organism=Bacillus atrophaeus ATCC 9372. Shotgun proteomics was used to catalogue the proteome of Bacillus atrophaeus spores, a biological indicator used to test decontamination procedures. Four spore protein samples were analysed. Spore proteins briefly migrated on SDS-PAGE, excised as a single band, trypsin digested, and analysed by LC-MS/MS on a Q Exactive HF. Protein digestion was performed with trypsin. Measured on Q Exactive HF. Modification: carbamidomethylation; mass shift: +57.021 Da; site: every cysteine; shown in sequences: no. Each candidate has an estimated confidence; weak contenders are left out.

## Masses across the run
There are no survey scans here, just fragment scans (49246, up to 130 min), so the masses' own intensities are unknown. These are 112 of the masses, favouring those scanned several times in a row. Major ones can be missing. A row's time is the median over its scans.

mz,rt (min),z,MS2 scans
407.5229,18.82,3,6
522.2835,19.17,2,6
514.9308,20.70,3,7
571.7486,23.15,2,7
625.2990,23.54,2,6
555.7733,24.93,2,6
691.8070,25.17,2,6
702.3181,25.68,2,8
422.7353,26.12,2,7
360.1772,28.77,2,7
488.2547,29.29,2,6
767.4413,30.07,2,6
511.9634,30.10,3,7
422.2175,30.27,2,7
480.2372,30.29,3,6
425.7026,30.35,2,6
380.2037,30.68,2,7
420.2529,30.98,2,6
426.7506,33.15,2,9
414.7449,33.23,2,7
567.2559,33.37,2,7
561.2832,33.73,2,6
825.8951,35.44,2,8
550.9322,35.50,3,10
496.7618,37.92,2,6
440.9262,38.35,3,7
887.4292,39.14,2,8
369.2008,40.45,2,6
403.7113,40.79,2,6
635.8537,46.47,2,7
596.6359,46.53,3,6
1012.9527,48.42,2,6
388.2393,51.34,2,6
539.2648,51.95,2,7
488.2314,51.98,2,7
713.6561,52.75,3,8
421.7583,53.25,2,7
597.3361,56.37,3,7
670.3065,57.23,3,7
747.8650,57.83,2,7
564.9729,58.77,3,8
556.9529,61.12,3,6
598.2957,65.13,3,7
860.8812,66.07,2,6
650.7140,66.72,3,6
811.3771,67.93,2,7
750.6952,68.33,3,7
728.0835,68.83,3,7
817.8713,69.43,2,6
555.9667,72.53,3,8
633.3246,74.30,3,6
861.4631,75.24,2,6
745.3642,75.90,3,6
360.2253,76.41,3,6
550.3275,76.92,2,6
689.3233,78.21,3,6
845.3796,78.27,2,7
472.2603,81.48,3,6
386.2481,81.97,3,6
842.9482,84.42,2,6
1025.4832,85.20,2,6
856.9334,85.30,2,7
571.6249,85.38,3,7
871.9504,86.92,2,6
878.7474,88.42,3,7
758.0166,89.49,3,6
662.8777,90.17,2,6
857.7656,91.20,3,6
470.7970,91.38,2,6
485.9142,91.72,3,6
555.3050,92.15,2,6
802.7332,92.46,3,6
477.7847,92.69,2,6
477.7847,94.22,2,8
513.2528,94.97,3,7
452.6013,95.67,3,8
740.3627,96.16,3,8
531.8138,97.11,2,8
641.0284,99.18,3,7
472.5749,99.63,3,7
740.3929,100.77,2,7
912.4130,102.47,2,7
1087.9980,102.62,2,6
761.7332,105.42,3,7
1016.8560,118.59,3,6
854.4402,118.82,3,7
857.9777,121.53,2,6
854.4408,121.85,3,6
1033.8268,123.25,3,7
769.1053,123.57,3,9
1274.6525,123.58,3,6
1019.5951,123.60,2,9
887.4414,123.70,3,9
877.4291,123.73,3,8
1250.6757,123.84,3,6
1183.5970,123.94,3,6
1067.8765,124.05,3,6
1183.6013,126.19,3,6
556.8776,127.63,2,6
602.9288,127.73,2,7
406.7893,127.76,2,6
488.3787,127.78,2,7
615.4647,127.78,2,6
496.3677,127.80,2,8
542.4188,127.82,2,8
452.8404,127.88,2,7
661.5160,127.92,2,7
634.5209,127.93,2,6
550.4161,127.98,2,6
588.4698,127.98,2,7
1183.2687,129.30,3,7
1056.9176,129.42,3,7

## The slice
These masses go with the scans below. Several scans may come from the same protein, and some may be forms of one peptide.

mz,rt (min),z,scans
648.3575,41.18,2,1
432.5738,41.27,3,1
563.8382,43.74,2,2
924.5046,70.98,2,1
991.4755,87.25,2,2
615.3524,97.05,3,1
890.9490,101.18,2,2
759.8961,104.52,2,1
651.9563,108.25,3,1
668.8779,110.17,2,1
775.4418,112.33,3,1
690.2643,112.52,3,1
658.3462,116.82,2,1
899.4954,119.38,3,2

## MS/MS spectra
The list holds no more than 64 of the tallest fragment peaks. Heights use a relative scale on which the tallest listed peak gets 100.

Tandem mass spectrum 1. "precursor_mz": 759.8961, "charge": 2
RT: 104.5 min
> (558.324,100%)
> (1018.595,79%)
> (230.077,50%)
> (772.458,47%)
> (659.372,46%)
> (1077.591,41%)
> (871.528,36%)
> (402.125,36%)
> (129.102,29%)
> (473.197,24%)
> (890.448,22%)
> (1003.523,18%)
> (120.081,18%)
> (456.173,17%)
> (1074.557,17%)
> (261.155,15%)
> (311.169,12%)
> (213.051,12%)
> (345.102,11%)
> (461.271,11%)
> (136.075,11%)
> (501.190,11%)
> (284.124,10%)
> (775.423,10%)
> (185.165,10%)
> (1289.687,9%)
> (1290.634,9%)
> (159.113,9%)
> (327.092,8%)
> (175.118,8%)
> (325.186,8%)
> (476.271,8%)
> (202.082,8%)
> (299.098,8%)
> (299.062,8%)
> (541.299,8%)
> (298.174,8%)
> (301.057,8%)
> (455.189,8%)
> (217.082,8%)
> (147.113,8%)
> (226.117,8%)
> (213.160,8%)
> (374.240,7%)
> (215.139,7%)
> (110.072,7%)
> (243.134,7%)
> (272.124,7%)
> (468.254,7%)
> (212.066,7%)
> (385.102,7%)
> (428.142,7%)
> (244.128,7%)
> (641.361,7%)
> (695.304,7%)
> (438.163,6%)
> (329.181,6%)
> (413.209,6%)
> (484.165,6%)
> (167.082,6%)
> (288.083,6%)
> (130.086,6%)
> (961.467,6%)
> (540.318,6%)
Fragment matches: nothing assigned
Shortlist: no confident match

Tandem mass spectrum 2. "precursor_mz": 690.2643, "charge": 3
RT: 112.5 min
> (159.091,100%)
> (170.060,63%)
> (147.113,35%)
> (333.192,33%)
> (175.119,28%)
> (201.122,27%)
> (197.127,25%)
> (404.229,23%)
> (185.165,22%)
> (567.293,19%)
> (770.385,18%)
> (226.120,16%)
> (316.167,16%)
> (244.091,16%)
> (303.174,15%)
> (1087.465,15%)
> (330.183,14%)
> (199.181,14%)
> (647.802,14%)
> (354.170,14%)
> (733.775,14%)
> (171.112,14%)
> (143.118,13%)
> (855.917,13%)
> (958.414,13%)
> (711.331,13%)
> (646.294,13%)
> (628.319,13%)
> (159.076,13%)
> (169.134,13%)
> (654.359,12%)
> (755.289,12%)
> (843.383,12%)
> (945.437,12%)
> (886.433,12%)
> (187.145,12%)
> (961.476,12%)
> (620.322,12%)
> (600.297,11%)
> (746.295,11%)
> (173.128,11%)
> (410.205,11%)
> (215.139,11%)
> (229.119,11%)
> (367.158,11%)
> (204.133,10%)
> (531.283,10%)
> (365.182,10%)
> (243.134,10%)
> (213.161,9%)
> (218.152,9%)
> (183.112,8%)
Fragment matches: nothing assigned
Shortlist: no reliable match

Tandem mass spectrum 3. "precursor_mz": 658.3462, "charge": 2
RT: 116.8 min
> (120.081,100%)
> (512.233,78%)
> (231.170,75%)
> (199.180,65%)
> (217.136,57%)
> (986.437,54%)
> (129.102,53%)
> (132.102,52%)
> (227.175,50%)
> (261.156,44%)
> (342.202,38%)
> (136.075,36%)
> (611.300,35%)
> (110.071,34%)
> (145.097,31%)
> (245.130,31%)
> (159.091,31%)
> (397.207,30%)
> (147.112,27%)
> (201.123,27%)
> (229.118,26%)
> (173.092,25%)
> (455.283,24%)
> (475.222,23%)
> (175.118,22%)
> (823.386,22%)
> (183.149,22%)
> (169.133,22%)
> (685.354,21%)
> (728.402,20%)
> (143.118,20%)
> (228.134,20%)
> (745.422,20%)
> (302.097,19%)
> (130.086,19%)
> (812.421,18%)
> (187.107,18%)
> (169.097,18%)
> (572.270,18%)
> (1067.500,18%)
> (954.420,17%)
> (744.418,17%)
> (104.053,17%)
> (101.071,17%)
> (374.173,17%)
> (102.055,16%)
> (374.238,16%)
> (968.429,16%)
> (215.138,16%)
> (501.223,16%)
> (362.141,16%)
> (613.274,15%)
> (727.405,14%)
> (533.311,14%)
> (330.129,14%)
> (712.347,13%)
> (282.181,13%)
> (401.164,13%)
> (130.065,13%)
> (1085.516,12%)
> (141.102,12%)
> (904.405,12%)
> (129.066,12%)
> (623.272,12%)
Fragment matches: 132.10 -> y1+; 231.17 -> y2+; 744.42 -> y7+; 245.13 -> b2+; 374.17 -> b3+; 475.22 -> b4+; 572.27 -> b5+; 685.35 -> b6+; 986.44 -> b9+; 1085.52 -> b10+; 968.43 -> b9-H2O+; 1067.50 -> b10-H2O+; 217.14 -> a2+; 282.18 -> internal-PIA; 302.10 -> internal-ADD; 330.13 -> internal-DDV; 397.21 -> internal-PIAD; 401.16 -> internal-ADDV; 512.23 -> internal-PIADD; 611.30 -> internal-PIADDV; 102.06 -> immonium E; 104.05 -> immonium M
Shortlist:
- IMETPIADDVVL - almost certain
Source protein: asparaginase (BATR1942_10075, A0ABM5LYI0)

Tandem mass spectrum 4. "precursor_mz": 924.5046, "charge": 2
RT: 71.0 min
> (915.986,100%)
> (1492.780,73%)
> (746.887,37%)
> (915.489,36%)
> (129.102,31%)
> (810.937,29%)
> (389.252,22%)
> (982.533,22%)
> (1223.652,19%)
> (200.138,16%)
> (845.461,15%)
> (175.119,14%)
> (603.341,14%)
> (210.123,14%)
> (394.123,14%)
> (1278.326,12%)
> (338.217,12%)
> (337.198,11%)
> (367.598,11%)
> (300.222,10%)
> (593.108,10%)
Fragment matches: 175.12 -> y1+; 389.25 -> y3+; 603.34 -> y5+; 845.46 -> y7+; 982.53 -> y8+; 1223.65 -> y10+; 1492.78 -> y13+; 746.89 -> y13++; 810.94 -> y14++; 210.12 -> b2-H2O+; 338.22 -> b3-H2O+; 200.14 -> a2+; 915.49 -> precursor-H2O++; 915.99 -> precursor-NH3++
Shortlist:
- QVKPGDQLHLEVDITR - almost certain
Source protein: 3-hydroxyacyl-[acyl-carrier-protein] dehydratase FabZ (fabZ, A0ABM5M211)

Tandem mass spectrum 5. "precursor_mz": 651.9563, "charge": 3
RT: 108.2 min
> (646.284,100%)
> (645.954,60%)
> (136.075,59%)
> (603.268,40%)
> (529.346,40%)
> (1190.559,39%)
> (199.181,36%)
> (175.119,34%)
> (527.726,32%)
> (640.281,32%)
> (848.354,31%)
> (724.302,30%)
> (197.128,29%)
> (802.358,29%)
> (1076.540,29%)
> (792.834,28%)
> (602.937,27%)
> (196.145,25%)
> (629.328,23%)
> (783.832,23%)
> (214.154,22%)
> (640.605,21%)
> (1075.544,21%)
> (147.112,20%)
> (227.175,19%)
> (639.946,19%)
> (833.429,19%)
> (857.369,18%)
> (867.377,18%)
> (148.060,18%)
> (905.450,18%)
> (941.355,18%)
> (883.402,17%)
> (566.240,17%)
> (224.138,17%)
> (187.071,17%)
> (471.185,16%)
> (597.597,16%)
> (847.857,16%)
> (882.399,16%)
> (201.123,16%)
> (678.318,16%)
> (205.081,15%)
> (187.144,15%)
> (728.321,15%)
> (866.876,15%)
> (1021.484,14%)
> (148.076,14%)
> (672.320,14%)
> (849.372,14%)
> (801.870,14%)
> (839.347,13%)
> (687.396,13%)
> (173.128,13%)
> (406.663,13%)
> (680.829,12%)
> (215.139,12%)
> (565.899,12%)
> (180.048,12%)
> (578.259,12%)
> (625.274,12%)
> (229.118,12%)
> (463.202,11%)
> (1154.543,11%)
Fragment matches: nothing assigned
Shortlist: no peptide assigned

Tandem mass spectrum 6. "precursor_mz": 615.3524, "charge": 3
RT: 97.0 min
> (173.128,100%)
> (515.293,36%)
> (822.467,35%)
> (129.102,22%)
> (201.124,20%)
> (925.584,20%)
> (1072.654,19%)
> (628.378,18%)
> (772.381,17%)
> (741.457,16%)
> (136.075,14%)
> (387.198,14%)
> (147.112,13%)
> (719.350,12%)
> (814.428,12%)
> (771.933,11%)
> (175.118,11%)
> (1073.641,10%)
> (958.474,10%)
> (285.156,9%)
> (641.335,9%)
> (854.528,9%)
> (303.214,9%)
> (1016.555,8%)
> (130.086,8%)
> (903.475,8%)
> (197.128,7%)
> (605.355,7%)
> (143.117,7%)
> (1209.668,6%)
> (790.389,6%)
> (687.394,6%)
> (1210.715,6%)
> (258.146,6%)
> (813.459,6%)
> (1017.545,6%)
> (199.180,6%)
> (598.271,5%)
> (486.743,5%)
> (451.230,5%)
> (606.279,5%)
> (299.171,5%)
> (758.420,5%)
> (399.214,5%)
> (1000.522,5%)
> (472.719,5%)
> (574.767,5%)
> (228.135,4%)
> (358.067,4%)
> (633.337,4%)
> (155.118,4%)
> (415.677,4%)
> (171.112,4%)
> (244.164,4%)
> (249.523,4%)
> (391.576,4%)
Fragment matches: 147.11 -> y1+; 303.21 -> y2+; 515.29 -> y4+; 258.15 -> y4++; 628.38 -> y5+; 741.46 -> y6+; 925.58 -> y8+; 1072.65 -> y9+; 605.36 -> y10++; 771.93 -> y13++; 822.47 -> y14++; 201.12 -> b2+; 129.10 -> y1-H2O+; 130.09 -> y1-NH3+; 813.46 -> y14-H2O++; 451.23 -> b8-H2O++; 486.74 -> b9-H2O++; 173.13 -> a2+; 143.12 -> internal-GL-CO; 171.11 -> internal-GL; 136.08 -> immonium Y
Shortlist:
- TVTGLYHFAILLPDRK - almost certain
Source protein: Catechol-2,3-dioxygenase subunit (BATR1942_01735, A0ABM5LTY2)

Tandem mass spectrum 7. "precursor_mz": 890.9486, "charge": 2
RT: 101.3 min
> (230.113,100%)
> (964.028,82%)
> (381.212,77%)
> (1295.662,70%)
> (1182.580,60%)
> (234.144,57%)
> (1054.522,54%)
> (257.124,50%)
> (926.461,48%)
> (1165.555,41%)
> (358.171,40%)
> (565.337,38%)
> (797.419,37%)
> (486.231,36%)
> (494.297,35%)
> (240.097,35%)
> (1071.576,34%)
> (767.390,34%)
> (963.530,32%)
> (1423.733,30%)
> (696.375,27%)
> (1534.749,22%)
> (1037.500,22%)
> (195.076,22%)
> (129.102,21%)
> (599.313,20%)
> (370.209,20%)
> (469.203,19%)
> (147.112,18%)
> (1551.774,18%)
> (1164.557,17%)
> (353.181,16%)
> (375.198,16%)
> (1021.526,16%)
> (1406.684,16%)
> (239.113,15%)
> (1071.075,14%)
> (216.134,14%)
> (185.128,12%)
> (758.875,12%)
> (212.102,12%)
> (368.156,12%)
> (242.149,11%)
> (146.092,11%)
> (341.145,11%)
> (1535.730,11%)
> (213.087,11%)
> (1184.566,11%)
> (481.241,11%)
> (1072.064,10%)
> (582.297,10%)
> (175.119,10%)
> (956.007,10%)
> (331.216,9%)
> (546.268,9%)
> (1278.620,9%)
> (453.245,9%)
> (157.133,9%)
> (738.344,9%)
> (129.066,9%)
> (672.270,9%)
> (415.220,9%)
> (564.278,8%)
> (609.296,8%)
Fragment matches: 147.11 -> y1+; 234.14 -> y2+; 381.21 -> y3+; 494.30 -> y4+; 565.34 -> y5+; 696.38 -> y6+; 797.42 -> y7+; 926.46 -> y8+; 1054.52 -> y9+; 1182.58 -> y10+; 1295.66 -> y11+; 1423.73 -> y12+; 1551.77 -> y13+; 230.11 -> b2+; 358.17 -> b3+; 486.23 -> b4+; 599.31 -> b5+; 129.10 -> y1-H2O+; 216.13 -> y2-H2O+; 1037.50 -> y9-NH3+; 1165.56 -> y10-NH3+; 1406.68 -> y12-NH3+; 1534.75 -> y13-NH3+; 767.39 -> y13-H2O++; 212.10 -> b2-H2O+; 213.09 -> b2-NH3+; 341.15 -> b3-NH3+; 469.20 -> b4-NH3+; 157.13 -> internal-AL-CO; 185.13 -> internal-AL; 242.15 -> internal-QL; 257.12 -> internal-QQ; 370.21 -> internal-QQL
Shortlist:
- TQQQLQQETMALFSK - almost certain
Source protein: Membrane protein insertase YidC (yidC, A0ABN3ZKF9)

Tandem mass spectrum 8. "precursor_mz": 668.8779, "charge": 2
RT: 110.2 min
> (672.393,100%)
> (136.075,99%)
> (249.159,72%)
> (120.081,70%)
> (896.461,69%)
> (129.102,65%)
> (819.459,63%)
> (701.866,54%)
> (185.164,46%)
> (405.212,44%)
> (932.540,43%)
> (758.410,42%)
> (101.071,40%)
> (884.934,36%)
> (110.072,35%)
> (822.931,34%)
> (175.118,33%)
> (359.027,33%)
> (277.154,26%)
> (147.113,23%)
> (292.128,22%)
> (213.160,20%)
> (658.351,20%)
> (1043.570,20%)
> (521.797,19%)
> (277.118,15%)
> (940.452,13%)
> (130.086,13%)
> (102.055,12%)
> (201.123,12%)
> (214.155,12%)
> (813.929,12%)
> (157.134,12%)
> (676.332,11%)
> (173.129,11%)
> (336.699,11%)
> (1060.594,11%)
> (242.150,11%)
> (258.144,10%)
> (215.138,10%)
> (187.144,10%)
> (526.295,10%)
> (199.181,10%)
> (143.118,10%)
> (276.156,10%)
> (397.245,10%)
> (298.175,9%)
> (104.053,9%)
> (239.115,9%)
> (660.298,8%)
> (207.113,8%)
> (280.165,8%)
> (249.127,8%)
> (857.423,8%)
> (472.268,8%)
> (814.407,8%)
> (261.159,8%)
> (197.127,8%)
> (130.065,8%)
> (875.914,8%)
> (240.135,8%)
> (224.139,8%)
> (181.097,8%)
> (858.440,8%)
Fragment matches: 147.11 -> y1+; 276.16 -> y2+; 672.39 -> y6+; 336.70 -> y6++; 819.46 -> y7+; 932.54 -> y8+; 1060.59 -> y9+; 277.15 -> b2+; 405.21 -> b3+; 129.10 -> y1-H2O+; 130.09 -> y1-NH3+; 258.14 -> y2-H2O+; 1043.57 -> y9-NH3+; 521.80 -> y9-H2O++; 249.16 -> a2+; 173.13 -> internal-SL-CO; 185.16 -> internal-LV-CO; 201.12 -> internal-SL; 213.16 -> internal-LV; 214.16 -> internal-QL-CO; 242.15 -> internal-QL; 261.16 -> internal-LF; 280.17 -> internal-PSL-H2O; 292.13 -> internal-YQ; 298.18 -> internal-PSL; 397.25 -> internal-PSLV; 101.07 -> immonium Q; 102.06 -> immonium E; 120.08 -> immonium F; 136.08 -> immonium Y
Shortlist:
- LYQLFPSLVEK - almost certain
Source protein: Metabolite dehydrogenase, NAD-binding protein (BATR1942_10195, A0ABM5LYW5)

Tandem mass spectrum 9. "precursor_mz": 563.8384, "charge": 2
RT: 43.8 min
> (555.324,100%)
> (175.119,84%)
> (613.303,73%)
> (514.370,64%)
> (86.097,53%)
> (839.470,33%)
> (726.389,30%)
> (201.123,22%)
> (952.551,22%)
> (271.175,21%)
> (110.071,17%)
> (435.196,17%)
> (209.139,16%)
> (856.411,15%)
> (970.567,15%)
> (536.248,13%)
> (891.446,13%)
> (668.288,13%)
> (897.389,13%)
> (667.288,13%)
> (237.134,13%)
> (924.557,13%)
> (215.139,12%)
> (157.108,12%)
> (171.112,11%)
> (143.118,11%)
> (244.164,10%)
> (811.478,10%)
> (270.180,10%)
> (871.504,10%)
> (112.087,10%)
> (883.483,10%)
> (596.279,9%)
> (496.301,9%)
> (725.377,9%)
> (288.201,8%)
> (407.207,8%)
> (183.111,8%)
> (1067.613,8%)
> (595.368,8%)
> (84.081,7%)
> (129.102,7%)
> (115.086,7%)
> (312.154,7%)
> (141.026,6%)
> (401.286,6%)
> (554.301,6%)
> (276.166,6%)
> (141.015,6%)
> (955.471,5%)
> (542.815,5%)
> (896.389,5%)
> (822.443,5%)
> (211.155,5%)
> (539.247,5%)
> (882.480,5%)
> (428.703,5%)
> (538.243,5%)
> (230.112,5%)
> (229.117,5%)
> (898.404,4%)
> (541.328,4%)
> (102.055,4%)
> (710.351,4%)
Fragment matches: 175.12 -> y1+; 288.20 -> y2+; 401.29 -> y3+; 514.37 -> y4+; 871.50 -> y7+; 970.57 -> y8+; 613.30 -> b5+; 726.39 -> b6+; 839.47 -> b7+; 952.55 -> b8+; 157.11 -> y1-H2O+; 271.18 -> y2-NH3+; 596.28 -> b5-NH3+; 822.44 -> b7-NH3+; 811.48 -> a7+; 924.56 -> a8+; 555.32 -> precursor-NH3++; 86.10 -> immonium L/I; 112.09 -> immonium R-NH3
Shortlist:
- RVNQDLIIR - almost certain
Source protein: asparaginase (BATR1942_10075, A0ABM5LYI0)
Probably co-isolated: EVTQEMMTR (2+, m/z 562.76): 229.12 -> b2+; 276.17 -> y2+; 407.21 -> y3+; 538.24 -> y4+; 667.29 -> y5+; 896.39 -> y7+

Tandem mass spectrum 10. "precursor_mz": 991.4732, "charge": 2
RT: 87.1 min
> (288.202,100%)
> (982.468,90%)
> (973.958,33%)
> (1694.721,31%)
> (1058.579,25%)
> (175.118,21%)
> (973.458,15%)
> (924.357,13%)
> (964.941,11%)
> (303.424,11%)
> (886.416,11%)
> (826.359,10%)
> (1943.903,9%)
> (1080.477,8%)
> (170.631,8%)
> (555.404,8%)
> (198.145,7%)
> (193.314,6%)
Fragment matches: 175.12 -> y1+; 288.20 -> y2+; 1694.72 -> b14+; 982.47 -> precursor-H2O++
Shortlist:
- FLDTCQSIQTANEWLR - about even
Source protein: Gamma-D-glutamyl-L-diamino acid endopeptidase (BATR1942_10730, A0ABM5LYX9), if the peptide is right

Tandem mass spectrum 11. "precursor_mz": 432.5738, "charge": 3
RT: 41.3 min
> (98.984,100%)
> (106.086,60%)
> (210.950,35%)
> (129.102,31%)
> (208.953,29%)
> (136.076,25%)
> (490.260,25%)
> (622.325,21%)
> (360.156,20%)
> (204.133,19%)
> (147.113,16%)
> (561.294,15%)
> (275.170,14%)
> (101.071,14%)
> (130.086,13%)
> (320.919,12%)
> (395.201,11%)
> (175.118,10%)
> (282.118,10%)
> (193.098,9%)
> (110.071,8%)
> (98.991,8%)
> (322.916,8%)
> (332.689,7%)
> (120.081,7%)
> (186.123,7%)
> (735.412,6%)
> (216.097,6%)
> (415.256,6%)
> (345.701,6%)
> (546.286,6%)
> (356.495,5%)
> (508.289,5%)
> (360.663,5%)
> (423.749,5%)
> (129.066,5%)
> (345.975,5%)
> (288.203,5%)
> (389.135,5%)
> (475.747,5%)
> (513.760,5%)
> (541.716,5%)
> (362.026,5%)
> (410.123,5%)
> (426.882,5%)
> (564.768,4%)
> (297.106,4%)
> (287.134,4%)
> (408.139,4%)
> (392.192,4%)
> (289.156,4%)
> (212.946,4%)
Fragment matches: 147.11 -> y1+; 204.13 -> y2+; 275.17 -> y3+; 490.26 -> y5+; 561.29 -> y6+; 282.12 -> b3+; 395.20 -> b4+; 508.29 -> b5+; 622.33 -> b6+; 735.41 -> b7+; 129.10 -> y1-H2O+; 130.09 -> y1-NH3+; 186.12 -> y2-H2O+; 287.13 -> internal-ASQ; 101.07 -> immonium Q; 110.07 -> immonium H
Shortlist:
- SGHIINIASQAGK - almost certain
Source protein: Metabolite dehydrogenase, NAD-binding protein (BATR1942_10195, A0ABM5LYW5)

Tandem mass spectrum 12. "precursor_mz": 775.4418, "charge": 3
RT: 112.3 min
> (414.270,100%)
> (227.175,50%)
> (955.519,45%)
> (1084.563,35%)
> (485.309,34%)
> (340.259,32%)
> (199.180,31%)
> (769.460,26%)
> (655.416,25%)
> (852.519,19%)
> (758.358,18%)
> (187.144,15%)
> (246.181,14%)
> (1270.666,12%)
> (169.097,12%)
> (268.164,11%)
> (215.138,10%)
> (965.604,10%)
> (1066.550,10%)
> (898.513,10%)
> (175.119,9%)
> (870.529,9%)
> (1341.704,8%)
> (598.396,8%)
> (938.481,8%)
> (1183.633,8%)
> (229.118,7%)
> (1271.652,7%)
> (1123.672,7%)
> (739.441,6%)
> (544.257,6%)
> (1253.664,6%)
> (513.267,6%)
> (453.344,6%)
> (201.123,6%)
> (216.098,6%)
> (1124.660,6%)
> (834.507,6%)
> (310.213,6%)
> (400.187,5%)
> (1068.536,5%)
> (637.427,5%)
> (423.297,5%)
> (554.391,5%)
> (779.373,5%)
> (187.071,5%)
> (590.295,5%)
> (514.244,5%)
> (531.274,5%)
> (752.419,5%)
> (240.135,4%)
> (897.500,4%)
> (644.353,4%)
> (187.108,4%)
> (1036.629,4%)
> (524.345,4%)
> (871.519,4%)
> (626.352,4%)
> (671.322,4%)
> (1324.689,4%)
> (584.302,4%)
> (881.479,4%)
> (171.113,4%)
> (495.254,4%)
Fragment matches: 246.18 -> y2+; 414.27 -> y4+; 485.31 -> y5+; 598.40 -> y6+; 655.42 -> y7+; 769.46 -> y8+; 955.52 -> y10+; 1084.56 -> y11+; 1183.63 -> y12+; 1270.67 -> y13+; 1341.70 -> y14+; 227.18 -> b2+; 340.26 -> b3+; 453.34 -> b4+; 554.39 -> b5+; 870.53 -> b9+; 881.48 -> y9-NH3+; 1066.55 -> y11-H2O+; 1324.69 -> y14-NH3+; 637.43 -> b6-H2O+; 852.52 -> b9-H2O+; 965.60 -> b10-H2O+; 1123.67 -> b12-H2O+; 199.18 -> a2+; 169.10 -> internal-AP; 171.11 -> internal-GL; 187.07 -> internal-EG; 187.11 -> internal-SV; 187.14 -> internal-LT-CO; 201.12 -> internal-VE-CO; 215.14 -> internal-LT; 216.10 -> internal-TGG; 229.12 -> internal-VE; 240.14 -> internal-APA; 268.16 -> internal-PAV
Shortlist:
- LLLLTTGGTIASVEGENGLAPAVK - almost certain
Source protein: asparaginase (BATR1942_10075, A0ABM5LYI0)

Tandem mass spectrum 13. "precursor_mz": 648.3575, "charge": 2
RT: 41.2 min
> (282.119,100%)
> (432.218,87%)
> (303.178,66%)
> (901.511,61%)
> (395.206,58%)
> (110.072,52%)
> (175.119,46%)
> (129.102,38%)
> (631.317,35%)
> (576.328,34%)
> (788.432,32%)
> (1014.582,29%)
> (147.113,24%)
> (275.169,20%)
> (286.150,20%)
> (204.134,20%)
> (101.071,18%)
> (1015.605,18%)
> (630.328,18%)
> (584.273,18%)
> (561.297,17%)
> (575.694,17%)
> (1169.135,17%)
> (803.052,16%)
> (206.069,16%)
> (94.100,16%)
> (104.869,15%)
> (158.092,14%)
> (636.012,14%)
The same neutral mass as scan 11, in a different charge state and at about the same time. Shared peaks include that scan's b3+, b4+, y1+, y2+, y3+ and y6+.
Fragment matches: 147.11 -> y1+; 204.13 -> y2+; 275.17 -> y3+; 561.30 -> y6+; 788.43 -> y8+; 901.51 -> y9+; 1014.58 -> y10+; 576.33 -> y11++; 282.12 -> b3+; 395.21 -> b4+; 129.10 -> y1-H2O+; 101.07 -> immonium Q; 110.07 -> immonium H
Shortlist:
- SGHIINIASQAGK - almost certain
Source protein: Metabolite dehydrogenase, NAD-binding protein (BATR1942_10195, A0ABM5LYW5)

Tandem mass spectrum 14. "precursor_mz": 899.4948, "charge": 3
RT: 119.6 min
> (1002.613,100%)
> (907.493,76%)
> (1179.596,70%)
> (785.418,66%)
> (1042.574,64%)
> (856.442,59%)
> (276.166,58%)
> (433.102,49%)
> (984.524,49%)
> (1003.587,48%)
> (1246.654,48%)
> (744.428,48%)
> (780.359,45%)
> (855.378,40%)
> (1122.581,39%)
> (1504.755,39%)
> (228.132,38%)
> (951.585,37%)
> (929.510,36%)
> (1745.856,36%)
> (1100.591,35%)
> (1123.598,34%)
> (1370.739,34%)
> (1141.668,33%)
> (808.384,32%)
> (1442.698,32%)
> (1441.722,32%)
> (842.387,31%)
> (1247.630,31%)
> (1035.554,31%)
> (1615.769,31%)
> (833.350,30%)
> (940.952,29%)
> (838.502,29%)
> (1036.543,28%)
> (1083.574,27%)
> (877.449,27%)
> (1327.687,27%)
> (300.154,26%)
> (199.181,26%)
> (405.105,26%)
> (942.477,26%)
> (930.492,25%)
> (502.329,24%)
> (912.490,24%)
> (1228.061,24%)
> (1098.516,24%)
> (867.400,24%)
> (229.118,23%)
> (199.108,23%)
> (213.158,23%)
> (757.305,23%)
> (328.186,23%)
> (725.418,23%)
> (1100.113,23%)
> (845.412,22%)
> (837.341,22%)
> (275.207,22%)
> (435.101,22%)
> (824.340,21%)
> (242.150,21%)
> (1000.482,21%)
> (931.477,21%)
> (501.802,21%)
Fragment matches: 275.21 -> y2+; 501.80 -> y8++; 1246.65 -> y10+; 1504.76 -> y12+; 199.11 -> b2+; 725.42 -> b7+; 838.50 -> b8+; 951.59 -> b9+; 1615.77 -> y13-NH3+; 808.38 -> y13-NH3++
Shortlist:
- TPLSVINLIIQEEDEPIFEQIKK - highly likely
Source protein: histidine kinase (BATR1942_17825, A0ABM5M2U8)
Probably co-isolated: TKLVNEMILVLDFGSQYNQLITR (3+, m/z 899.16): 276.17 -> y2+; 907.49 -> y7+; 929.51 -> b8+; 1035.55 -> y8+; 1141.67 -> b10+

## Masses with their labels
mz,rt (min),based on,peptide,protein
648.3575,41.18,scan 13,SGHIINIASQAGK,"Metabolite dehydrogenase, NAD-binding protein (A0ABM5LYW5)"
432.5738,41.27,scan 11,SGHIINIASQAGK,"Metabolite dehydrogenase, NAD-binding protein (A0ABM5LYW5)"
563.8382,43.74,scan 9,RVNQDLIIR,asparaginase (A0ABM5LYI0)
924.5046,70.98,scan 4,QVKPGDQLHLEVDITR,fabZ
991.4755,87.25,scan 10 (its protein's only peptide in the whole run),FLDTCQSIQTANEWLR (uncertain),"Gamma-D-glutamyl-L-diamino acid endopeptidase (A0ABM5LYX9), if the peptide is right (rests on one peptide)"
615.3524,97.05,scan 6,TVTGLYHFAILLPDRK,"Catechol-2,3-dioxygenase subunit (A0ABM5LTY2)"
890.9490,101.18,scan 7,TQQQLQQETMALFSK,yidC
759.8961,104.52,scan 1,unlabelled,-
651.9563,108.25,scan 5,unlabelled,-
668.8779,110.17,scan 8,LYQLFPSLVEK,"Metabolite dehydrogenase, NAD-binding protein (A0ABM5LYW5)"
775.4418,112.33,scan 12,LLLLTTGGTIASVEGENGLAPAVK,asparaginase (A0ABM5LYI0)
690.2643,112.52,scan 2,unlabelled,-
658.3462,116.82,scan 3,IMETPIADDVVL,asparaginase (A0ABM5LYI0)
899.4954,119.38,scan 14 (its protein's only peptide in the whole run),TPLSVINLIIQEEDEPIFEQIKK,histidine kinase (A0ABM5M2U8) (rests on one peptide)

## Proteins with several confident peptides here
- Scans 3, 9 and 12: 3 peptides of asparaginase (BATR1942_10075, A0ABM5LYI0). These scans cover residues 4-27, 280-288 and 317-328 of its 328 residues.
- Scans 8, 11 and 13: 2 peptides of Metabolite dehydrogenase, NAD-binding protein (BATR1942_10195, A0ABM5LYW5). These scans cover residues 131-143 and 240-250 of its 259 residues.